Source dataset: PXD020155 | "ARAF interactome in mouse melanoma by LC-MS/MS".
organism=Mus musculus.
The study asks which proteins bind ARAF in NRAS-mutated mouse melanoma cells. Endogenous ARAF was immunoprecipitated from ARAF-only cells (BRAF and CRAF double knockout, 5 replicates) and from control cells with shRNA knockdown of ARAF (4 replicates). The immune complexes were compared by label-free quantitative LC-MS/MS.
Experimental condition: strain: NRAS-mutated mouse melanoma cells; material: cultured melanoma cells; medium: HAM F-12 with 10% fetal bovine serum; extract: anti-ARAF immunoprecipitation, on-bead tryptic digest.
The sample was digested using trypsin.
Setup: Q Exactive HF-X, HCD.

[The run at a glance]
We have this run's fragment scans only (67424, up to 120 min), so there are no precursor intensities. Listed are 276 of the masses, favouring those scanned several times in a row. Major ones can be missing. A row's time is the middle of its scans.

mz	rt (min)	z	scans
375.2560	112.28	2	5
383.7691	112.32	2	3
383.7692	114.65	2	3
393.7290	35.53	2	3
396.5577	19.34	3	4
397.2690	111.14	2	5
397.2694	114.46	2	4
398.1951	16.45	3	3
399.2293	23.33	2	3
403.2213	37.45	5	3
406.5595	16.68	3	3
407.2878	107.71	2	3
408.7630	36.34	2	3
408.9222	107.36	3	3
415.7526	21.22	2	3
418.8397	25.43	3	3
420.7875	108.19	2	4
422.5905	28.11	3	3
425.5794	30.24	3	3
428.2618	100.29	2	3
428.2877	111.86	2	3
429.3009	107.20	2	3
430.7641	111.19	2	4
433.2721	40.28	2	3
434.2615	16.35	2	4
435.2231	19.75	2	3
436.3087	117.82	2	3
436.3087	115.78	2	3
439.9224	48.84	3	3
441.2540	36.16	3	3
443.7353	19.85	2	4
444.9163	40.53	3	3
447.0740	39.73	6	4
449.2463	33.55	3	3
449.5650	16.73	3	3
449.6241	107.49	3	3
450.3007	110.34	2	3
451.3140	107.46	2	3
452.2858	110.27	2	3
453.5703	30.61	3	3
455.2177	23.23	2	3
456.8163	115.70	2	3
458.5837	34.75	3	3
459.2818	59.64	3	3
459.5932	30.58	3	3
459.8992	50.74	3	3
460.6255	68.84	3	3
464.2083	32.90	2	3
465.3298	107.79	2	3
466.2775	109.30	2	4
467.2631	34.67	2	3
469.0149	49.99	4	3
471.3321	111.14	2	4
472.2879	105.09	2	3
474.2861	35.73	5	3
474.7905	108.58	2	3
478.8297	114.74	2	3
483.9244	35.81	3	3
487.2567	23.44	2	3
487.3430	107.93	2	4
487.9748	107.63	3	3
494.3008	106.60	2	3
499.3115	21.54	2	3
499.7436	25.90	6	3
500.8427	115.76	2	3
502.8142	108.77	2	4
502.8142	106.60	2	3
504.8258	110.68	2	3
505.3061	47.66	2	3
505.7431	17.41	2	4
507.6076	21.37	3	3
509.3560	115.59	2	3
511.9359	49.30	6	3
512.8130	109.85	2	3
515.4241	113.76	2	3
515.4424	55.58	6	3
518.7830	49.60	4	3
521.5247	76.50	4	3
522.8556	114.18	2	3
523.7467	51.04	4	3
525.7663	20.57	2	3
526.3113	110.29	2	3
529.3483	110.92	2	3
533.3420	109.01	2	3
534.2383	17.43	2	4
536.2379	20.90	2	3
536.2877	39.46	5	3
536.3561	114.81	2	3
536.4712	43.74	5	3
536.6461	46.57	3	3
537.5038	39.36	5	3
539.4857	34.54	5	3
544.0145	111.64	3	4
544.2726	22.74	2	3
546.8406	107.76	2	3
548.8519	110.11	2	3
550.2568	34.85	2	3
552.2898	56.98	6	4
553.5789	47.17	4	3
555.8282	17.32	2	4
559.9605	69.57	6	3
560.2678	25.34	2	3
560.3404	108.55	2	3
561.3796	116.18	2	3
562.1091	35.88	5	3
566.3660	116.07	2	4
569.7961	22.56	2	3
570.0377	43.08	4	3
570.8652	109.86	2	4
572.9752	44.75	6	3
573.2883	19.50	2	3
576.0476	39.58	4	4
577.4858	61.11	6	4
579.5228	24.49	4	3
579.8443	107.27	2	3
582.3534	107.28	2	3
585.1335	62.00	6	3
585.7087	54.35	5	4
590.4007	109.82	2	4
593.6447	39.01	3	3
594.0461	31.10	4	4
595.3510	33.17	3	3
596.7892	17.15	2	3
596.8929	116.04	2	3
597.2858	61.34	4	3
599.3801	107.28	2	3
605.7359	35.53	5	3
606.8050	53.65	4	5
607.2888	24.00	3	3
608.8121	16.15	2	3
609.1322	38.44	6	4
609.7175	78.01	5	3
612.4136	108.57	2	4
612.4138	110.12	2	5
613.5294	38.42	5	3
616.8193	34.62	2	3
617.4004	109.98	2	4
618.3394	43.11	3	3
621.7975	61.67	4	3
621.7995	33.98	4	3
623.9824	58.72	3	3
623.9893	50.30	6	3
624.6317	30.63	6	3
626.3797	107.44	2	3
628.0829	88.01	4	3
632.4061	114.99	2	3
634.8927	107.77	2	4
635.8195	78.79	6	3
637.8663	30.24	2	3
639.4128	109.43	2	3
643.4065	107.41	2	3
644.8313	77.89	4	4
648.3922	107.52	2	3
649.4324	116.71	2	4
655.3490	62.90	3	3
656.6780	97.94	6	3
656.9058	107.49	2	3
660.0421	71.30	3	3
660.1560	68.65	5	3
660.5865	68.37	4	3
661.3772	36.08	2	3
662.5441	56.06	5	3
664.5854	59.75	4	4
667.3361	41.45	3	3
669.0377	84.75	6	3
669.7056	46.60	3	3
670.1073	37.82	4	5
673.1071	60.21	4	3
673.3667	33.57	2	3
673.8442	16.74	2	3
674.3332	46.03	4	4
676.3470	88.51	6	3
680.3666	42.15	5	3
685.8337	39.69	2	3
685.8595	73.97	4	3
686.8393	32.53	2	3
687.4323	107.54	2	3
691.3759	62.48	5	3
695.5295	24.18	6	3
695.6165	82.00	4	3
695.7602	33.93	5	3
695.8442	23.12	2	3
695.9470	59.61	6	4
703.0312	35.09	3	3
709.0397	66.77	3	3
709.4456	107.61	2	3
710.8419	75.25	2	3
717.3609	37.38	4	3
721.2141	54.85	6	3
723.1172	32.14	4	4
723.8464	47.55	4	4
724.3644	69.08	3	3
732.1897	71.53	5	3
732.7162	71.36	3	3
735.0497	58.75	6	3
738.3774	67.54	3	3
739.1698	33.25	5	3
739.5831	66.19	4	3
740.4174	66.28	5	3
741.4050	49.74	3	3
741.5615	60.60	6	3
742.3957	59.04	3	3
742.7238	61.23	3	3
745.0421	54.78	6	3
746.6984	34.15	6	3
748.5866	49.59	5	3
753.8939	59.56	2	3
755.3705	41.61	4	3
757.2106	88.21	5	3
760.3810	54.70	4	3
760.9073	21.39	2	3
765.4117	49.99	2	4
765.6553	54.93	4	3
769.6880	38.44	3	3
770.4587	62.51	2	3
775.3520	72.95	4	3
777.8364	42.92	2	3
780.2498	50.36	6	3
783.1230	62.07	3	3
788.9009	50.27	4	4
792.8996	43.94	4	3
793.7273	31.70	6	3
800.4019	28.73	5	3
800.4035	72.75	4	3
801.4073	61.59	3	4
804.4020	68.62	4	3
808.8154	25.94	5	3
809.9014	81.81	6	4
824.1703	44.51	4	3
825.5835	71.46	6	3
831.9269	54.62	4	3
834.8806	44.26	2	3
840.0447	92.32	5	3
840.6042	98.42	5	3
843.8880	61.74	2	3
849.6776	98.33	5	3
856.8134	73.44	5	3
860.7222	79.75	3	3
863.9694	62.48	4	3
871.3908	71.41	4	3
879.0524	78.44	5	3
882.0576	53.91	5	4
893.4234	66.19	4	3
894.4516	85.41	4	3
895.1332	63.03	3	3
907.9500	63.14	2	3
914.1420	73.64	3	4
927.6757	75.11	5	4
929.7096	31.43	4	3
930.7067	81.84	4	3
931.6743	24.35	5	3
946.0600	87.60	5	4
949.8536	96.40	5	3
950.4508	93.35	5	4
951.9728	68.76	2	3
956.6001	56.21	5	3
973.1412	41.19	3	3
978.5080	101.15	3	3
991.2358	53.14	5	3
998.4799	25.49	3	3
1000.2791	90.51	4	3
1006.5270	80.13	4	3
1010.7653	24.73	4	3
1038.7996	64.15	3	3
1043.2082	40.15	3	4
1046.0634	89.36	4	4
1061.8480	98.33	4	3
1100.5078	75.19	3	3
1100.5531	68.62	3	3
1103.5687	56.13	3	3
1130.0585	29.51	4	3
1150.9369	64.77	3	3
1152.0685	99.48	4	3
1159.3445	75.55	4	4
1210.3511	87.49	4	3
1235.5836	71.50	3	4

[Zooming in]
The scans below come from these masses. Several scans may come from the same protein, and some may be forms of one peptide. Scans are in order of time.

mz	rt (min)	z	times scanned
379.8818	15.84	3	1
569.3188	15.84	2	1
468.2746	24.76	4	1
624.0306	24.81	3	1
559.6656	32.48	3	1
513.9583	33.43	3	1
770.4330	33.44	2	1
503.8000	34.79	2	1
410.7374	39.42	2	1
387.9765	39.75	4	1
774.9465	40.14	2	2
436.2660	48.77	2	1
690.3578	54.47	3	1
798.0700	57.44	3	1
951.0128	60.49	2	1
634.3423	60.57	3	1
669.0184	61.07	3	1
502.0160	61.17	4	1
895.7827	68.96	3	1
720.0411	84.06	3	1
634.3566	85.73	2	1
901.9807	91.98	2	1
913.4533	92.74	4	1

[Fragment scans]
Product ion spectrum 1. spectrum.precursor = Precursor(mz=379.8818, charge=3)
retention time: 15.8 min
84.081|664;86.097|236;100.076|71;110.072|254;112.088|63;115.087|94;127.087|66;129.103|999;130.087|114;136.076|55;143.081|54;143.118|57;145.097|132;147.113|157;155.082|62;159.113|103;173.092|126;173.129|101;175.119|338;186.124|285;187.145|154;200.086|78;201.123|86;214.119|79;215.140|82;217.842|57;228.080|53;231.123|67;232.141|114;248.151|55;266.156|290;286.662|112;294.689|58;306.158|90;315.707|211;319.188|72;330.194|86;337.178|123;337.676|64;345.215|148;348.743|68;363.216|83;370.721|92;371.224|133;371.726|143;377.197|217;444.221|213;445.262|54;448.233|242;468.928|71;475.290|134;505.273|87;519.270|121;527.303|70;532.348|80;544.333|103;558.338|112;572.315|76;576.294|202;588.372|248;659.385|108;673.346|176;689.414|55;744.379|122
Best hit: KHKAPGAAAMR
Reliability: high, 99%
Protein: ATP-dependent RNA helicase DHX29 (Dhx29, Q6PGC1)
Assignments: 84.081 is imm(K-NH3) | 110.072 is imm(H) | 112.088 is imm(R-NH3) | 175.119 is y1 | 214.119 is internal AAA | 248.151 is b2-H2O | 266.156 is b2 | 306.158 is y2 | 337.178 is y7²⁺ | 377.197 is y3 | 448.233 is y4 | 505.273 is y10²⁺ | 519.270 is y5 | 544.333 is b5-H2O | 576.294 is y6 | 673.346 is y7 | 744.379 is y8

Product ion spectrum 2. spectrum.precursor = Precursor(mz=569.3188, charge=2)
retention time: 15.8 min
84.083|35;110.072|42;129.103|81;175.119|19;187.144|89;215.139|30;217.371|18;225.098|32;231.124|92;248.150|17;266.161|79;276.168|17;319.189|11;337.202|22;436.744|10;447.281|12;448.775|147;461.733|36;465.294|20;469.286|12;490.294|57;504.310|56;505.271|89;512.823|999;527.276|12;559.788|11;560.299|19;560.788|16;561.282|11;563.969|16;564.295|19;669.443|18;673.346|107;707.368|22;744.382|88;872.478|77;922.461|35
The same neutral mass as scan 1, at another charge and at about the same time. The peaks in common include that scan's b2, y1, y7, y8 and y10²⁺.
Best hit: KHKAPGAAAMR
Reliability: high, 99%
Protein: ATP-dependent RNA helicase DHX29 (Dhx29, Q6PGC1)
Assignments: 110.072 is imm(H) | 175.119 is y1 | 248.150 is b2-H2O | 266.161 is b2 | 436.744 is y9²⁺ | 447.281 is b4-H2O | 465.294 is b4 | 505.271 is y10²⁺ | 673.346 is y7 | 744.382 is y8 | 872.478 is y9

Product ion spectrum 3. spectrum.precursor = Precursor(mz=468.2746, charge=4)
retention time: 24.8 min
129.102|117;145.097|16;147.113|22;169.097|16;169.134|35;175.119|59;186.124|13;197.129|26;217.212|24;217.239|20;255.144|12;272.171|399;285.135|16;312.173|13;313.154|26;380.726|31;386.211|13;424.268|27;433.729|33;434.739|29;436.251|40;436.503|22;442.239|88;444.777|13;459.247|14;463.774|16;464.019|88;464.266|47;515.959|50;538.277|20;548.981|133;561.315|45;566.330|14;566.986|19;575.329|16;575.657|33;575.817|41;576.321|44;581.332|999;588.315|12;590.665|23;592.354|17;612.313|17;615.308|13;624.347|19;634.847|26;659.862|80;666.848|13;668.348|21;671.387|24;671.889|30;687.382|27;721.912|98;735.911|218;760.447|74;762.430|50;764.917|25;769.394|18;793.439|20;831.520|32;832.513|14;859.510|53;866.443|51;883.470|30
Best hit: KPVARPAPAVPTGAREPR
Reliability: high, 99%
Protein: ATP-dependent RNA helicase DHX29 (Dhx29, Q6PGC1)
Assignments: 169.097 is internal PA | 169.134 is internal PV-CO | 175.119 is y1 | 197.129 is internal PV | 255.144 is y2-NH3 | 272.171 is y2 | 386.211 is internal TGAR | 424.268 is internal PVAR | 433.729 is y8-NH3²⁺ | 436.251 is y17⁴⁺ | 436.503 is y17⁴⁺ iso1 | 442.239 is y8²⁺ | 444.777 is b9²⁺ | 463.774 is precursor-H2O⁴⁺ | 464.019 is precursor-NH3⁴⁺ | 464.266 is precursor-NH3⁴⁺ iso1 | 515.959 is y15³⁺ | 548.981 is y16³⁺ | 575.817 is y11²⁺ | 576.321 is y11²⁺ iso1 | 581.332 is y17³⁺ | 592.354 is internal PVARPA | 612.313 is internal PTGARE | 659.862 is y13²⁺ | 668.348 is y6-NH3 | 764.917 is y15-NH3²⁺ | 769.394 is y7-NH3 | 866.443 is y8-NH3 | 883.470 is y8

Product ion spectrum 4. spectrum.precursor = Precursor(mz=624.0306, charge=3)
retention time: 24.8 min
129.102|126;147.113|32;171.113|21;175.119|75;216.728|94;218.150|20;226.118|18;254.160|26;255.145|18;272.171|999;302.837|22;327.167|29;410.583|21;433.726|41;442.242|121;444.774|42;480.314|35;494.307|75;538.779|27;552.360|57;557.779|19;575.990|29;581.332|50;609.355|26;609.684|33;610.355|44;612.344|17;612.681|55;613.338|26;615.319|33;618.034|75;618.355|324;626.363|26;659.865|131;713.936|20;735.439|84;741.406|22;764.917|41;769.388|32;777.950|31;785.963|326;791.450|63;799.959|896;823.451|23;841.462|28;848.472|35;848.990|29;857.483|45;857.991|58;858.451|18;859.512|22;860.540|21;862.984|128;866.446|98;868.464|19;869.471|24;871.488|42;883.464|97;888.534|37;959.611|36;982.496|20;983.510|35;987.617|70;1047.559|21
Same neutral mass as scan 3, at another charge and at about the same time. Shared peaks include that scan's b9²⁺, y1, y2, y8, y8²⁺, y13²⁺ and y17³⁺.
Best hit: KPVARPAPAVPTGAREPR
Reliability: fairly high, 90%
Protein: ATP-dependent RNA helicase DHX29 (Dhx29, Q6PGC1)
Assignments: 171.113 is internal VA | 175.119 is y1 | 254.160 is y2-H2O | 255.145 is y2-NH3 | 272.171 is y2 | 327.167 is internal PTGA | 433.726 is y8-NH3²⁺ | 442.242 is y8²⁺ | 444.774 is b9²⁺ | 494.307 is b10²⁺ | 552.360 is b5 | 581.332 is y17³⁺ | 618.034 is precursor-H2O³⁺ | 618.355 is precursor-NH3³⁺ | 659.865 is y13²⁺ | 735.439 is b15²⁺ | 764.917 is y15-NH3²⁺ | 769.388 is y7-NH3 | 791.450 is b16-NH3²⁺ | 799.959 is b16²⁺ | 860.540 is a9 | 862.984 is y17-NH3²⁺ | 866.446 is y8-NH3 | 871.488 is y17²⁺ | 883.464 is y8 | 888.534 is b9 | 959.611 is a10 | 987.617 is b10

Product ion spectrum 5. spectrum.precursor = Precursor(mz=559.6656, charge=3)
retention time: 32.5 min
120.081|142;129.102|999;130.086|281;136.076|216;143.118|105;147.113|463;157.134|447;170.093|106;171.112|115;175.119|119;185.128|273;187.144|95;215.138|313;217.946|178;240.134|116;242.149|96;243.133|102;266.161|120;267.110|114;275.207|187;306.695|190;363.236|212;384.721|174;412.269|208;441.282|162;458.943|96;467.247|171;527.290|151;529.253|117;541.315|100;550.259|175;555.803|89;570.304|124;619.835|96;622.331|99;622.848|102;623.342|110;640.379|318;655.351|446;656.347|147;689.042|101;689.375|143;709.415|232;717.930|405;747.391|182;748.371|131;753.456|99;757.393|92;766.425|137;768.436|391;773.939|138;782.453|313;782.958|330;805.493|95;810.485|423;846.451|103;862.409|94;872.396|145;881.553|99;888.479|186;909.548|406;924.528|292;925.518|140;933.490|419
Best hit: LEQRIIGVINEHKK
Reliability: high, 99%
Protein: ATP-dependent RNA helicase DHX29 (Dhx29, Q6PGC1)
Assignments: 129.102 is y1-H2O | 130.086 is y1-NH3 | 143.118 is internal IG-CO | 147.113 is y1 | 171.112 is internal IG | 215.138 is a2 | 243.133 is b2 | 266.161 is internal HK | 267.110 is internal EH | 275.207 is y2 | 384.721 is y6²⁺ | 412.269 is y3 | 527.290 is b4 | 541.315 is y4 | 623.342 is b5-NH3 | 640.379 is b5 | 655.351 is y5 | 709.415 is y12-NH3²⁺ | 717.930 is y12²⁺ | 753.456 is b6 | 768.436 is y6 | 773.939 is y13-NH3²⁺ | 782.453 is y13²⁺ | 782.958 is y13²⁺ iso1 | 810.485 is b7 | 881.553 is a8 | 909.548 is b8 | 924.528 is y8

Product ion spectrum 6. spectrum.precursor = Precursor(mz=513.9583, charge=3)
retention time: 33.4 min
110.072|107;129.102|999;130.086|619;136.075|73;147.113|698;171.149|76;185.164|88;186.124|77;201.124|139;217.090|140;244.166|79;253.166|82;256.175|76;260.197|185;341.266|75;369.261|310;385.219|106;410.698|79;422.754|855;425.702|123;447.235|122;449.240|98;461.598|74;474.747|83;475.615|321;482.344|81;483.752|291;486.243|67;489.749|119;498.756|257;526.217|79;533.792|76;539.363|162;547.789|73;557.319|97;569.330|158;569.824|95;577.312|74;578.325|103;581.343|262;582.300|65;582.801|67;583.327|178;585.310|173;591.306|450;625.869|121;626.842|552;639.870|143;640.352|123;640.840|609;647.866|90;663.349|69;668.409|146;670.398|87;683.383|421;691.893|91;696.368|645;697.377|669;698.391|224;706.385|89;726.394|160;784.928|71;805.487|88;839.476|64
Best hit: DLRPVDNRQSVLK
Reliability: high, 99%
Protein: Exosome RNA helicase MTR4 (Mtrex, Q9CZU3)
Assignments: 129.102 is y1-H2O | 130.086 is y1-NH3 | 147.113 is y1 | 201.124 is a2 | 260.197 is y2 | 385.219 is b3 | 422.754 is y7²⁺ | 475.615 is y12³⁺ | 486.243 is internal NRQS | 547.789 is b9²⁺ | 578.325 is y10²⁺ | 581.343 is b5 | 582.300 is b10-H2O²⁺ | 582.801 is b10-H2O²⁺ iso1 | 591.306 is b10²⁺ | 640.840 is b11²⁺ | 647.866 is y11-NH3²⁺ | 696.368 is b6 | 697.377 is b12²⁺

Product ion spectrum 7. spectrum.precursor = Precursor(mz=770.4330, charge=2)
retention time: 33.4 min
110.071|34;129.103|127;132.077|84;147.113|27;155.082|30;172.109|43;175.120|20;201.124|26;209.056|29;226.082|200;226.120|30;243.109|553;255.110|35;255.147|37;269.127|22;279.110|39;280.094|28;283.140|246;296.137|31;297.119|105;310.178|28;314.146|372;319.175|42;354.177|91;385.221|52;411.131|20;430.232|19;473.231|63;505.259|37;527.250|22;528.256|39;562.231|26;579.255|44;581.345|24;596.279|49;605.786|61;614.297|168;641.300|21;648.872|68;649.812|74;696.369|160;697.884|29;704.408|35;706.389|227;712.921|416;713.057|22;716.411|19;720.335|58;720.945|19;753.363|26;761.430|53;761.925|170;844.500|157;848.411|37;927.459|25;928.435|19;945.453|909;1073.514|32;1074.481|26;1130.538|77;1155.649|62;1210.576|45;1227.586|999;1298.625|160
The same neutral mass as scan 6, at another charge and at about the same time. Recurring here: that scan's b3, b5, b6 and y1.
Best hit: DLRPVDNRQSVLK
Reliability: fairly high, 90%
Protein: Exosome RNA helicase MTR4 (Mtrex, Q9CZU3)
Assignments: 129.103 is y1-H2O | 147.113 is y1 | 201.124 is a2 | 385.221 is b3 | 581.345 is b5 | 696.369 is b6 | 704.408 is y12-NH3²⁺ | 712.921 is y12²⁺ | 761.430 is precursor-H2O²⁺ | 761.925 is precursor-NH3²⁺ | 844.500 is y7 | 1155.649 is y10
Probably mixed in: NQAPGQPGASQWGSR, charge 2, m/z 770.87; its peaks: 175.120 is y1 | 243.109 is b2 | 314.146 is b3 | 319.175 is y3 | 596.279 is b6 | 945.453 is y9 | 1073.514 is y10 | 1130.538 is y11 | 1227.586 is y12 | 1298.625 is y13

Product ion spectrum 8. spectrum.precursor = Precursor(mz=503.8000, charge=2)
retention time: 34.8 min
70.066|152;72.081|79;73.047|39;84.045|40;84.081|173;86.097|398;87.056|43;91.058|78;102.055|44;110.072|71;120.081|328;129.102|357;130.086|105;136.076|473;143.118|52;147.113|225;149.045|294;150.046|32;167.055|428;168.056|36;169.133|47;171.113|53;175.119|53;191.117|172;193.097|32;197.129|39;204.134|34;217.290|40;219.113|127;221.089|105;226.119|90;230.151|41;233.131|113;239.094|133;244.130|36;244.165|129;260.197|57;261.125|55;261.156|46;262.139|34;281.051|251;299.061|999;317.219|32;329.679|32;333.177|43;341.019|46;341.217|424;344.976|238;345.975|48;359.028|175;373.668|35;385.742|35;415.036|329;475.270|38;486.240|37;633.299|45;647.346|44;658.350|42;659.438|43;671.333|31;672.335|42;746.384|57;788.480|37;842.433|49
Best hit: FAEGITKIK
Reliability: high, 99%
Protein: Exosome RNA helicase MTR4 (Mtrex, Q9CZU3)
Assignments: 84.045 is imm(E-H2O) | 84.081 is imm(K-NH3) | 86.097 is imm(L/I) | 102.055 is imm(E) | 120.081 is imm(F) | 129.102 is y1-H2O | 130.086 is y1-NH3 | 147.113 is y1 | 191.117 is a2 | 219.113 is b2 | 260.197 is y2 | 385.742 is y7-H2O²⁺ | 659.438 is y6 | 788.480 is y7

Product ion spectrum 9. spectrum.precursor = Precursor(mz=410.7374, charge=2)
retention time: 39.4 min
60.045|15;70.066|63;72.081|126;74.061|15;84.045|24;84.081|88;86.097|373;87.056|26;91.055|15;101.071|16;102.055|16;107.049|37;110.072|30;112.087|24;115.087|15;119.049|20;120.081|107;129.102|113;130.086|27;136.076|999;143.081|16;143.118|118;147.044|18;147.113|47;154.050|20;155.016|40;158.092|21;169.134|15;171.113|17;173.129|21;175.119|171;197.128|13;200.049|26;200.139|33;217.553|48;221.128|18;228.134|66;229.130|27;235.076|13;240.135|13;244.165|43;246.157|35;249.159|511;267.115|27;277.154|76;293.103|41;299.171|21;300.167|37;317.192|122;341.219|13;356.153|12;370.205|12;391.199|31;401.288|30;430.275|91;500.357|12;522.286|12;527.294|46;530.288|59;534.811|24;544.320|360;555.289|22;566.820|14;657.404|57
Best hit: YLNLAAR
Reliability: high, 99%
Protein: ATP-dependent RNA helicase DHX29 (Dhx29, Q6PGC1)
Assignments: 86.097 is imm(L/I) | 87.056 is imm(N) | 112.087 is imm(R-NH3) | 115.087 is internal AA-CO | 136.076 is imm(Y) | 143.081 is internal AA | 158.092 is y1-NH3 | 175.119 is y1 | 200.139 is internal LN-CO | 228.134 is internal LN | 229.130 is y2-NH3 | 246.157 is y2 | 249.159 is a2 | 277.154 is b2 | 299.171 is internal NLA | 300.167 is y3-NH3 | 317.192 is y3 | 341.219 is internal LNL | 391.199 is b3 | 430.275 is y4 | 527.294 is y5-NH3 | 544.320 is y5 | 657.404 is y6

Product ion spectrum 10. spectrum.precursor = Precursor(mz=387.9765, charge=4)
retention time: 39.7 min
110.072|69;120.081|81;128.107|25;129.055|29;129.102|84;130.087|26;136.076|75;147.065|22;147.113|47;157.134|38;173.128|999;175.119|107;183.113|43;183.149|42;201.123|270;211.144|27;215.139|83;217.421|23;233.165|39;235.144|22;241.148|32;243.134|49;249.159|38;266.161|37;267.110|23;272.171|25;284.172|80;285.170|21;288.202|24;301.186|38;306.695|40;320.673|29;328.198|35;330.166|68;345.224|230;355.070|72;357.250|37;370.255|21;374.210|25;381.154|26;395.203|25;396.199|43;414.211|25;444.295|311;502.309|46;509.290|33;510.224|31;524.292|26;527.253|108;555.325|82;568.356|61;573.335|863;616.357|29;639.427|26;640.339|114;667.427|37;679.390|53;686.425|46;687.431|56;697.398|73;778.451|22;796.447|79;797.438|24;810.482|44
Against scan 5, this peptide measures about 128.10 Da lighter. Shared peaks include that scan's b2, b7 and y1. Moved by the same mass, divided by the ion's charge: that scan's y3 to 284.172 (y2 here), y5 to 527.253 (y4 here), y6 to 640.339 (y5 here), y6²⁺ to 320.673 (y5²⁺ here).
Best hit: LEQRIIGVINEHK
Reliability: fairly high, 90%
Protein: ATP-dependent RNA helicase DHX29 (Dhx29, Q6PGC1)
Assignments: 110.072 is imm(H) | 129.102 is y1-H2O | 130.087 is y1-NH3 | 147.113 is y1 | 215.139 is a2 | 243.134 is b2 | 266.161 is y2-H2O | 284.172 is y2 | 320.673 is y5²⁺ | 395.203 is y3-H2O | 509.290 is b4-H2O | 510.224 is y4-NH3 | 527.253 is y4 | 640.339 is y5 | 810.482 is b7
Probably mixed in: SLEVGIR, charge 2, m/z 387.23; its peaks: 175.119 is y1 | 201.123 is b2 | 288.202 is y2 | 330.166 is b3 | 345.224 is y3 | 444.295 is y4 | 573.335 is y5

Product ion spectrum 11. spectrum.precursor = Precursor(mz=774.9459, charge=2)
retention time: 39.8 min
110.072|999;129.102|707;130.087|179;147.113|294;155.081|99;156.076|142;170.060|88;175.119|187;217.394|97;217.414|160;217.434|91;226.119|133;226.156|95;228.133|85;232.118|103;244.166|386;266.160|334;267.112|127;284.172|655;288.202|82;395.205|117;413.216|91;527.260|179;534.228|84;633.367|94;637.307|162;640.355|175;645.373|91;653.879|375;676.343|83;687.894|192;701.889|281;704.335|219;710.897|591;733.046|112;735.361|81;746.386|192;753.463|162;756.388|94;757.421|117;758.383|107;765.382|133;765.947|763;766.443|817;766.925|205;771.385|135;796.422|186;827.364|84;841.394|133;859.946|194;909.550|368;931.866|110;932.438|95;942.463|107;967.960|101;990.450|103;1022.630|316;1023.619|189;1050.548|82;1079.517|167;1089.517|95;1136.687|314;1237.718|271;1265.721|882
Same neutral mass as scan 10, in a different charge state and at about the same time. Recurring here: scan 10's y1, y2 and y4.
Best hit: LEQRIIGVINEHK
Reliability: high, 99%
Protein: ATP-dependent RNA helicase DHX29 (Dhx29, Q6PGC1)
Assignments: 110.072 is imm(H) | 129.102 is y1-H2O | 130.087 is y1-NH3 | 147.113 is y1 | 228.133 is internal IN | 266.160 is y2-H2O | 284.172 is y2 | 395.205 is y3-H2O | 413.216 is y3 | 527.260 is y4 | 633.367 is b11²⁺ | 645.373 is y11-NH3²⁺ | 653.879 is y11²⁺ | 701.889 is b12²⁺ | 753.463 is b6 | 765.947 is precursor-H2O²⁺ | 766.443 is precursor-NH3²⁺ | 796.422 is y7 | 909.550 is b8 | 1022.630 is b9 | 1136.687 is b10 | 1237.718 is a11 | 1265.721 is b11

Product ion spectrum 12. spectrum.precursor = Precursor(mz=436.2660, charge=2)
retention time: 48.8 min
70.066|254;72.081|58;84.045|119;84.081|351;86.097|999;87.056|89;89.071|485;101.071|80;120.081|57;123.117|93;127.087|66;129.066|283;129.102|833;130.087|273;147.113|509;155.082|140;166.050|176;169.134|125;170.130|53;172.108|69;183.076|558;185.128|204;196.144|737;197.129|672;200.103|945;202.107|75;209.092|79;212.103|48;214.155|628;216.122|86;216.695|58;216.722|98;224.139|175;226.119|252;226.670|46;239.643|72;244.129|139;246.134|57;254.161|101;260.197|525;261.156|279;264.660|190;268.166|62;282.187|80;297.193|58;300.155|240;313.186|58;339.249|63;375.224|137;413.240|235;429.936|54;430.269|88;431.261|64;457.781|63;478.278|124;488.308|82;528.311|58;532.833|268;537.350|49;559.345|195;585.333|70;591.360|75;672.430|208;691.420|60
Best hit: AQIALDIK
Reliability: high, 99%
Protein: Exosome RNA helicase MTR4 (Mtrex, Q9CZU3)
Assignments: 84.045 is imm(Q-NH3) | 84.081 is imm(K-NH3) | 86.097 is imm(L/I) | 101.071 is imm(Q) | 129.102 is y1-H2O | 130.087 is y1-NH3 | 147.113 is y1 | 172.108 is a2 | 183.076 is b2-NH3 | 200.103 is b2 | 260.197 is y2 | 300.155 is internal ALD | 313.186 is b3 | 375.224 is y3 | 413.240 is internal IALD | 488.308 is y4 | 559.345 is y5 | 672.430 is y6

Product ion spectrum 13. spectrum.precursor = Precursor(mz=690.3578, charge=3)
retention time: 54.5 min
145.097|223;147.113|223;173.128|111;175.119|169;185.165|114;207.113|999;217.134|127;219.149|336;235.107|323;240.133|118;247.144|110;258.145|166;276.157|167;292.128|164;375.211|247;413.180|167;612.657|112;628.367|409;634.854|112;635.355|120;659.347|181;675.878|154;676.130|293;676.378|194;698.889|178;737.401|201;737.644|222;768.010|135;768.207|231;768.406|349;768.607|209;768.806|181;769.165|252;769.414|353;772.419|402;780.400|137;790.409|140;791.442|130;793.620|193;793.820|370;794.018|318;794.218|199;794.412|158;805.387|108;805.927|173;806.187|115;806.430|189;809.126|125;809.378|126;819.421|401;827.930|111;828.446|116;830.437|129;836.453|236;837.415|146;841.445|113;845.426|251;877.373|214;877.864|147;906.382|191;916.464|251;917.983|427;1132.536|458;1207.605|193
Best hit: SFYQFQHYRAIPGVVEK
Reliability: high, 99%
Protein: Exosome RNA helicase MTR4 (Mtrex, Q9CZU3)
Assignments: 147.113 is y1 | 207.113 is a2 | 235.107 is b2 | 258.145 is y2-H2O | 276.157 is y2 | 628.367 is y6 | 634.854 is y11²⁺ | 635.355 is y11²⁺ iso1 | 698.889 is y12²⁺ | 772.419 is y13²⁺ | 827.930 is y14-NH3²⁺ | 836.453 is y14²⁺ | 917.983 is y15²⁺

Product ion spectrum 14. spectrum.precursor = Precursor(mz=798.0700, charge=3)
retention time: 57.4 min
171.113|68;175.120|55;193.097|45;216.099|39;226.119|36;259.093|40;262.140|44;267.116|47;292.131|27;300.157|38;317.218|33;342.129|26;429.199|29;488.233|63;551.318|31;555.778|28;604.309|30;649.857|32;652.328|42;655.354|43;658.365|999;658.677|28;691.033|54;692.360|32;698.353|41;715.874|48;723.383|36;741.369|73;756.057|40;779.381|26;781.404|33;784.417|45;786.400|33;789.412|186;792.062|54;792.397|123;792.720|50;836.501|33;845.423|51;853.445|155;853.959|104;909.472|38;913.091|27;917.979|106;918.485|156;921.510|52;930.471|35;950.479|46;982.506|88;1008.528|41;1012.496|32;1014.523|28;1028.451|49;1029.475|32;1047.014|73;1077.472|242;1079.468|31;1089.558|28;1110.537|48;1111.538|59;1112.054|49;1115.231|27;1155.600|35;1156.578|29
Best hit: GLEEEEKFDPNQRYLNLAAR
Reliability: fairly high, 90%
Protein: ATP-dependent RNA helicase DHX29 (Dhx29, Q6PGC1)
Assignments: 171.113 is b2 | 175.120 is y1 | 259.093 is internal EE | 300.157 is b3 | 429.199 is b4 | 649.857 is y11-NH3²⁺ | 658.365 is y11²⁺ | 698.353 is y17³⁺ | 715.874 is y12²⁺ | 741.369 is y18³⁺ | 789.412 is y13²⁺ | 792.062 is precursor-H2O³⁺ | 792.397 is precursor-NH3³⁺ | 853.445 is y14²⁺ | 909.472 is y15-NH3²⁺ | 917.979 is y15²⁺ | 918.485 is y15²⁺ iso1 | 982.506 is y16²⁺ | 1047.014 is y17²⁺ | 1077.472 is b9 | 1111.538 is y18²⁺

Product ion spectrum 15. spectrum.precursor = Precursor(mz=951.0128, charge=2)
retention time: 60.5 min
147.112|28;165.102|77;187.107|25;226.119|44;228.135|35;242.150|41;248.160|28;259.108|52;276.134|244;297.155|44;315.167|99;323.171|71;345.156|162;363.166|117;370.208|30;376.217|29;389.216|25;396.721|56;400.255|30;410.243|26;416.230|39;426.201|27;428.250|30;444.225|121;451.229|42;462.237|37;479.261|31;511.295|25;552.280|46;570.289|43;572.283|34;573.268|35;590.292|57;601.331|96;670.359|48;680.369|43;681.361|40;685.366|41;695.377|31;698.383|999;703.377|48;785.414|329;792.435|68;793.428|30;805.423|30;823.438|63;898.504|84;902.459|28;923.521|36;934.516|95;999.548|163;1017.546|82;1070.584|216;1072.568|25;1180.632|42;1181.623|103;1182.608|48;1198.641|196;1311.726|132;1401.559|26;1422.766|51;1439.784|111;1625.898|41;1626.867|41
Best hit: FQSVQIQATLSPPQQTK
Reliability: high, 99%
Protein: ATP-dependent RNA helicase DHX29 (Dhx29, Q6PGC1)
Assignments: 147.112 is y1 | 187.107 is internal SV | 226.119 is internal PQ | 228.135 is internal VQ | 242.150 is internal QI | 248.160 is y2 | 259.108 is b2-NH3 | 276.134 is b2 | 297.155 is internal QSV-H2O | 315.167 is internal QSV | 323.171 is internal PPQ | 345.156 is b3-H2O | 363.166 is b3 | 370.208 is internal QIQ | 376.217 is y3 | 428.250 is internal SVQI | 444.225 is b4-H2O | 451.229 is internal PPQQ | 462.237 is b4 | 552.280 is internal PPQQT | 572.283 is b5-H2O | 573.268 is b5-NH3 | 590.292 is b5 | 601.331 is y5 | 680.369 is y6-H2O | 681.361 is y6-NH3 | 685.366 is b6-H2O | 698.383 is y6 | 703.377 is b6 | 785.414 is y7 | 898.504 is y8 | 999.548 is y9 | 1070.584 is y10 | 1180.632 is y11-H2O | 1181.623 is y11-NH3 | 1198.641 is y11 | 1311.726 is y12 | 1422.766 is y13-NH3 | 1439.784 is y13 | 1625.898 is y15

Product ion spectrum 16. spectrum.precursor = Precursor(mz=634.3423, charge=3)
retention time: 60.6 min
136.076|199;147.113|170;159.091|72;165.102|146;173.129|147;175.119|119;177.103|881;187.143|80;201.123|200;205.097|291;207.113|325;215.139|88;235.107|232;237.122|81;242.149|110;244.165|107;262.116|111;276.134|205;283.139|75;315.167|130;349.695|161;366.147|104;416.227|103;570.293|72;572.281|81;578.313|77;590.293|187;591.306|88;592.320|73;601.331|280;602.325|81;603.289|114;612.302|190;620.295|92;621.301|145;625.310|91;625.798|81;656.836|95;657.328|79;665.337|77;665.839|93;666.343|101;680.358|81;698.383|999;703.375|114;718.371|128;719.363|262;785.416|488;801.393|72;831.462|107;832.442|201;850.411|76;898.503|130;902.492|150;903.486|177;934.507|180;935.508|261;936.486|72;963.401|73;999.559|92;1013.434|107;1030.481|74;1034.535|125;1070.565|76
Same neutral mass as scan 15, in a different charge state and at about the same time. Recurring here: that scan's b2, b5, b6, y1, y5, y6, y7 and y8.
Best hit: FQSVQIQATLSPPQQTK
Reliability: high, 99%
Protein: ATP-dependent RNA helicase DHX29 (Dhx29, Q6PGC1)
Assignments: 147.113 is y1 | 276.134 is b2 | 315.167 is internal QSV | 349.695 is y6²⁺ | 572.281 is b5-H2O | 590.293 is b5 | 591.306 is y11-NH3²⁺ | 601.331 is y5 | 698.383 is y6 | 703.375 is b6 | 785.416 is y7 | 898.503 is y8

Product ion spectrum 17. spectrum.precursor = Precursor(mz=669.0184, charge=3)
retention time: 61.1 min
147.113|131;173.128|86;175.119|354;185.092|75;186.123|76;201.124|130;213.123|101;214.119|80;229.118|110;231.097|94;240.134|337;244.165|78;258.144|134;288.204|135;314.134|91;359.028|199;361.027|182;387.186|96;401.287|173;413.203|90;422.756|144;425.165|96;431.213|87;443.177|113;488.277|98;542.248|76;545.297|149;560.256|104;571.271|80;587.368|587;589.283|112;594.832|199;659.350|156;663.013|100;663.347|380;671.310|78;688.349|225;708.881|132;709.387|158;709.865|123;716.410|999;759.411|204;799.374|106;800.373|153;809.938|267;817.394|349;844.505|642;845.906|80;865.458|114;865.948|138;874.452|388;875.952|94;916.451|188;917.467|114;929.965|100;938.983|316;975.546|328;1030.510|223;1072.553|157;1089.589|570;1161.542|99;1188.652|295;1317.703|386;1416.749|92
Best hit: KEETTVEVNMKEWILR
Reliability: high, 99%
Protein: ATP-dependent RNA helicase DHX29 (Dhx29, Q6PGC1)
Assignments: 173.128 is internal TV-CO | 175.119 is y1 | 185.092 is b3-H2O²⁺ | 186.123 is internal VN-CO | 201.124 is internal TV | 214.119 is internal VN | 229.118 is internal VE | 231.097 is internal ET | 240.134 is b2-H2O | 258.144 is b2 | 288.204 is y2 | 387.186 is b3 | 401.287 is y3 | 422.756 is y6²⁺ | 431.213 is internal ETTV | 488.277 is y7²⁺ | 545.297 is y8²⁺ | 571.271 is b5-H2O | 587.368 is y4 | 589.283 is b5 | 594.832 is y9²⁺ | 659.350 is y10²⁺ | 663.013 is precursor-H2O³⁺ | 663.347 is precursor-NH3³⁺ | 688.349 is b6 | 708.881 is y11²⁺ | 709.387 is y11²⁺ iso1 | 716.410 is y5 | 759.411 is y12²⁺ | 799.374 is b7-H2O | 800.373 is b7-NH3 | 809.938 is y13²⁺ | 817.394 is b7 | 844.505 is y6 | 865.458 is y14-H2O²⁺ | 865.948 is y14-NH3²⁺ | 874.452 is y14²⁺ | 929.965 is y15-H2O²⁺ | 938.983 is y15²⁺ | 975.546 is y7 | 1030.510 is b9 | 1072.553 is y8-NH3 | 1089.589 is y8 | 1161.542 is b10 | 1188.652 is y9 | 1317.703 is y10

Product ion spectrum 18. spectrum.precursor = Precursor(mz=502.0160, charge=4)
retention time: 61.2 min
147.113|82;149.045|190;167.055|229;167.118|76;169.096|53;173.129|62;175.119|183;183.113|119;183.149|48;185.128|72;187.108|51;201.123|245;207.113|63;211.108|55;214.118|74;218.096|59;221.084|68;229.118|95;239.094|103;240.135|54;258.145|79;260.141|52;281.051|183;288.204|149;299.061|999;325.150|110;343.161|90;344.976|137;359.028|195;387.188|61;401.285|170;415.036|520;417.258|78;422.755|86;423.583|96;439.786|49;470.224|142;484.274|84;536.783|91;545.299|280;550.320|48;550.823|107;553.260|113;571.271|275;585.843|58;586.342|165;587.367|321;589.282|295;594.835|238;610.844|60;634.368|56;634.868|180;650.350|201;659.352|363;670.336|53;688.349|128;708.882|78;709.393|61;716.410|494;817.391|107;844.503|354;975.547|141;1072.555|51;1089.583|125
The same neutral mass as scan 17, in a different charge state and at about the same time. Shared peaks include scan 17's y6, y6²⁺, y7, y8, y8²⁺, y9²⁺, y10²⁺ and y11²⁺.
Best hit: KEETTVEVNMKEWILR
Reliability: high, 99%
Protein: ATP-dependent RNA helicase DHX29 (Dhx29, Q6PGC1)
Assignments: 173.129 is internal TV-CO | 175.119 is y1 | 183.113 is internal TV-H2O | 201.123 is internal TV | 211.108 is internal VE-H2O | 214.118 is internal VN | 229.118 is internal VE | 240.135 is b2-H2O | 258.145 is b2 | 260.141 is internal MK | 288.204 is y2 | 325.150 is internal EVN-H2O | 343.161 is internal EVN | 387.188 is b3 | 401.285 is y3 | 422.755 is y6²⁺ | 470.224 is b4-H2O | 536.783 is y8-NH3²⁺ | 545.299 is y8²⁺ | 571.271 is b5-H2O | 587.367 is y4 | 589.282 is b5 | 594.835 is y9²⁺ | 650.350 is y10-H2O²⁺ | 659.352 is y10²⁺ | 670.336 is b6-H2O | 688.349 is b6 | 708.882 is y11²⁺ | 716.410 is y5 | 817.391 is b7 | 844.503 is y6 | 975.547 is y7 | 1072.555 is y8-NH3 | 1089.583 is y8

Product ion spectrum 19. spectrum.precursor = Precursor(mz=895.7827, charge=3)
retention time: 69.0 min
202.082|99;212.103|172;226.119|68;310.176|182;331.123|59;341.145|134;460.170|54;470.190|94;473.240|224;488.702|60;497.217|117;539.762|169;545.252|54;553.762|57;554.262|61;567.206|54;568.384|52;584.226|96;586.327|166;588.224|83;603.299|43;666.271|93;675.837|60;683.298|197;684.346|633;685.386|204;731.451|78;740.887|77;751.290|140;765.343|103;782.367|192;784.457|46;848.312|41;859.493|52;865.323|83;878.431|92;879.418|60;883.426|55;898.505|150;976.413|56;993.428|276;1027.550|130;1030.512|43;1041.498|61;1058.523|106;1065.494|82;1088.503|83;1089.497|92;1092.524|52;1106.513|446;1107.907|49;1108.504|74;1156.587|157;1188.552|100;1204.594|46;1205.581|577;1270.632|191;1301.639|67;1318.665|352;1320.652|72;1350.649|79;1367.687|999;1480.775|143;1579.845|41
Best hit: NSEEQYNKIVIPNEENVVIYYK
Reliability: high, 99%
Protein: Exosome RNA helicase MTR4 (Mtrex, Q9CZU3)
Assignments: 202.082 is b2 | 212.103 is internal PN | 310.176 is y2 | 331.123 is b3 | 341.145 is internal PNE | 460.170 is b4 | 470.190 is internal PNEE | 473.240 is y3 | 488.702 is b8-NH3²⁺ | 497.217 is b8²⁺ | 545.252 is b9-NH3²⁺ | 553.762 is b9²⁺ | 554.262 is b9²⁺ iso1 | 586.327 is y4 | 588.224 is b5 | 603.299 is b10²⁺ | 675.837 is y11-NH3²⁺ | 683.298 is internal PNEENV | 684.346 is y11²⁺ | 685.386 is y5 | 740.887 is y12²⁺ | 751.290 is b6 | 784.457 is y6 | 848.312 is b7-NH3 | 865.323 is b7 | 898.505 is y7 | 976.413 is b8-NH3 | 993.428 is b8 | 1027.550 is y8 | 1041.498 is b18-H2O²⁺ | 1088.503 is b9-H2O | 1089.497 is b9-NH3 | 1106.513 is b9 | 1156.587 is y9 | 1188.552 is b10-NH3 | 1205.581 is b10 | 1270.632 is y10 | 1301.639 is b11-NH3 | 1318.665 is b11 | 1350.649 is y11-NH3 | 1367.687 is y11 | 1480.775 is y12 | 1579.845 is y13

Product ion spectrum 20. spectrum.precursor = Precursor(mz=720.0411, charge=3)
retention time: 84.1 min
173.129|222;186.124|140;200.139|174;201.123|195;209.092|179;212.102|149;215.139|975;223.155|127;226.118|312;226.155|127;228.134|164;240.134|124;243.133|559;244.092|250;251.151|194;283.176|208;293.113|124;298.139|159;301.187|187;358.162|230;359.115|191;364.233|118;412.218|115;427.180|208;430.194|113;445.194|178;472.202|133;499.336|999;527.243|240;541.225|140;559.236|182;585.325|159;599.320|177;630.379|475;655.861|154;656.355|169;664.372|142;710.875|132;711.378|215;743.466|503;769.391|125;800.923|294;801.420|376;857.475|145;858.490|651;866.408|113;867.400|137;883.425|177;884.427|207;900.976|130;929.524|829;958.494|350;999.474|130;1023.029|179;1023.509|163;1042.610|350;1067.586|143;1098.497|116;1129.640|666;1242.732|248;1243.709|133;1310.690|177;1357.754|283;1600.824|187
Best hit: IEDSINEDLSLADLMPRVK
Reliability: high, 99%
Protein: Exosome RNA helicase MTR4 (Mtrex, Q9CZU3)
Assignments: 173.129 is internal SI-CO | 200.139 is internal IN-CO | 201.123 is internal SI | 215.139 is a2 | 228.134 is internal IN | 243.133 is b2 | 244.092 is internal NE | 358.162 is b3 | 427.180 is b4-H2O | 430.194 is internal DSIN | 445.194 is b4 | 472.202 is internal INED | 499.336 is y4 | 630.379 is y5 | 743.466 is y6 | 800.923 is y14²⁺ | 801.420 is y14²⁺ iso1 | 857.475 is y15²⁺ | 858.490 is y7 | 900.976 is y16²⁺ | 929.524 is y8 | 958.494 is y17²⁺ | 1023.029 is y18²⁺ | 1042.610 is y9 | 1098.497 is b10-H2O | 1129.640 is y10 | 1242.732 is y11 | 1357.754 is y12 | 1600.824 is y14

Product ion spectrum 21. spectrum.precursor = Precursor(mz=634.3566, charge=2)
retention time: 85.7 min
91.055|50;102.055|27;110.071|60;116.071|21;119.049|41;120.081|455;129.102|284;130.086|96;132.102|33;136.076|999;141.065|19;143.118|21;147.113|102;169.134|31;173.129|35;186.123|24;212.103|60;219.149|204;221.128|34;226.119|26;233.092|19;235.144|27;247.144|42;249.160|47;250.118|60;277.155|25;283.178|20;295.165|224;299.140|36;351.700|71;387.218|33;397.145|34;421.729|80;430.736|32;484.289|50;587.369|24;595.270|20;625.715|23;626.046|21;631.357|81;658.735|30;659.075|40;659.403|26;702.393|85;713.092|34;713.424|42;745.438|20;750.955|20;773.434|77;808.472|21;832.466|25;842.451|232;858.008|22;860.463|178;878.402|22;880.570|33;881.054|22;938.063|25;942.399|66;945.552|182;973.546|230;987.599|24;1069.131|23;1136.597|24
Best hit: RDIVFAASLYL
Reliability: high, 99%
Protein: Exosome RNA helicase MTR4 (Mtrex, Q9CZU3)
Assignments: 120.081 is imm(F) | 132.102 is y1 | 136.076 is imm(Y) | 219.149 is internal VF-CO | 247.144 is internal VF | 277.155 is y2-H2O | 295.165 is y2 | 351.700 is b6²⁺ | 387.218 is b7²⁺ | 421.729 is b8-H2O²⁺ | 430.736 is b8²⁺ | 484.289 is b4 | 631.357 is b5 | 702.393 is b6 | 745.438 is a7 | 773.434 is b7 | 832.466 is a8 | 842.451 is b8-H2O | 860.463 is b8 | 945.552 is a9 | 973.546 is b9

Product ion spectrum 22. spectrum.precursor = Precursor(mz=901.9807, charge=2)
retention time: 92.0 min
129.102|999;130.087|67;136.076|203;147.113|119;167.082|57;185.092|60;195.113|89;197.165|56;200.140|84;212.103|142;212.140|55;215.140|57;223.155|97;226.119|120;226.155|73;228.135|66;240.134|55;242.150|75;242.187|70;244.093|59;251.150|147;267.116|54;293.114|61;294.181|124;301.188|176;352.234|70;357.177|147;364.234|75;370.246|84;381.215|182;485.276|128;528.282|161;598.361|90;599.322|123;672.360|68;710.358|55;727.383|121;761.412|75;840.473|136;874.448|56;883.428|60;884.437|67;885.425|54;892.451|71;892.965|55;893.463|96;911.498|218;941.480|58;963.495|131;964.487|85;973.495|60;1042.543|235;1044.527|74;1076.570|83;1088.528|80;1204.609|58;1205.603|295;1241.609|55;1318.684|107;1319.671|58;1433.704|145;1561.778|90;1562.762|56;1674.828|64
Best hit: KLQDLYMALQAFSFK
Reliability: high, 99%
Protein: ATP-dependent RNA helicase DHX29 (Dhx29, Q6PGC1)
Assignments: 129.102 is y1-H2O | 130.087 is y1-NH3 | 136.076 is imm(Y) | 147.113 is y1 | 242.150 is internal LQ | 242.187 is b2 | 244.093 is internal QD | 294.181 is y2 | 352.234 is b3-H2O | 357.177 is internal LQD | 370.246 is b3 | 381.215 is y3 | 485.276 is b4 | 528.282 is y4 | 598.361 is b5 | 599.322 is y5 | 710.358 is y6-NH3 | 727.383 is y6 | 761.412 is b6 | 840.473 is y7 | 874.448 is b7-H2O | 892.451 is b7 | 892.965 is precursor-H2O²⁺ | 893.463 is precursor-NH3²⁺ | 911.498 is y8 | 963.495 is b8 | 1042.543 is y9 | 1076.570 is b9 | 1205.603 is y10 | 1318.684 is y11 | 1433.704 is y12 | 1561.778 is y13 | 1674.828 is y14

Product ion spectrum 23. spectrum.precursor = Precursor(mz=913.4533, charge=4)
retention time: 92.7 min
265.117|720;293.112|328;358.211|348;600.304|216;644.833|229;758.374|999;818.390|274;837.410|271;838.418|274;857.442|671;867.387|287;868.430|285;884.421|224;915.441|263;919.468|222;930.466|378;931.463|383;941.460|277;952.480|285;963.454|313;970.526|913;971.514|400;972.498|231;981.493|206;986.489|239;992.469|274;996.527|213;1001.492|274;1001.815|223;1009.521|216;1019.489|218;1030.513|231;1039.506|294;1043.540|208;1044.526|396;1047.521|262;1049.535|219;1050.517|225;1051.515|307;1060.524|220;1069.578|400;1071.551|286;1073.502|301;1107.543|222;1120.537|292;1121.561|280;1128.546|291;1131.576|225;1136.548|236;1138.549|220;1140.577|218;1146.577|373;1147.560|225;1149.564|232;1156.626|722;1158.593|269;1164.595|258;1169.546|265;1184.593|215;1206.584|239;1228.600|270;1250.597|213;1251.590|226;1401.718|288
Best hit: EYPFILDAFQREAIQCVDNNQSVLVSAHTSAGK
Reliability: fairly high, 90%
Protein: Exosome RNA helicase MTR4 (Mtrex, Q9CZU3)
Assignments: 265.117 is a2 | 293.112 is b2 | 358.211 is internal PFI | 600.304 is y6 | 758.374 is y8 | 838.418 is b14-H2O²⁺ | 857.442 is y9 | 915.441 is y18²⁺ | 931.463 is b8-H2O | 963.454 is y27³⁺ | 970.526 is y10 | 1156.626 is y12 | 1206.584 is b10-H2O

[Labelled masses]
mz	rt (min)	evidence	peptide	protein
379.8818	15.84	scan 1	KHKAPGAAAMR	Dhx29
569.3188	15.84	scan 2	KHKAPGAAAMR	Dhx29
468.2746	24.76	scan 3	KPVARPAPAVPTGAREPR	Dhx29
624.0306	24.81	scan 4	KPVARPAPAVPTGAREPR	Dhx29
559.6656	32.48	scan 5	LEQRIIGVINEHKK	Dhx29
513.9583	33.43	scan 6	DLRPVDNRQSVLK	Mtrex
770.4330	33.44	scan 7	DLRPVDNRQSVLK	Mtrex
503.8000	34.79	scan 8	FAEGITKIK	Mtrex
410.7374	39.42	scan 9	YLNLAAR	Dhx29
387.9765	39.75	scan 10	LEQRIIGVINEHK	Dhx29
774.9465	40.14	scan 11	LEQRIIGVINEHK	Dhx29
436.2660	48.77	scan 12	AQIALDIK	Mtrex
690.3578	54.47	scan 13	SFYQFQHYRAIPGVVEK	Mtrex
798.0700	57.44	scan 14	GLEEEEKFDPNQRYLNLAAR	Dhx29
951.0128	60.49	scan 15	FQSVQIQATLSPPQQTK	Dhx29
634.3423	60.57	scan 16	FQSVQIQATLSPPQQTK	Dhx29
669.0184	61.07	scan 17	KEETTVEVNMKEWILR	Dhx29
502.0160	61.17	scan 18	KEETTVEVNMKEWILR	Dhx29
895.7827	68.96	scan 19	NSEEQYNKIVIPNEENVVIYYK	Mtrex
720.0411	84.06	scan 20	IEDSINEDLSLADLMPRVK	Mtrex
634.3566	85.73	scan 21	RDIVFAASLYL	Mtrex
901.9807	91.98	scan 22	KLQDLYMALQAFSFK	Dhx29
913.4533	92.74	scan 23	EYPFILDAFQREAIQCVDNNQSVLVSAHTSAGK	Mtrex

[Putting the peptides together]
- Scans 1, 2, 3, 4, 5, 9, 10, 11, 14, 15, 16, 17, 18 and 22: 9 peptides of ATP-dependent RNA helicase DHX29 (Dhx29, Q6PGC1). These scans cover residues 7-17, 40-57, 92-105, 121-135, 188-204, 218-233 and 249-268 of its 1365 residues.
- Scans 6, 7, 8, 12, 13, 19, 20, 21 and 23: 8 peptides of Exosome RNA helicase MTR4 (Mtrex, Q9CZU3). These scans cover residues 80-98, 133-165, 586-602, 605-626, 747-759, 824-831 and 1021-1040 of its 1040 residues.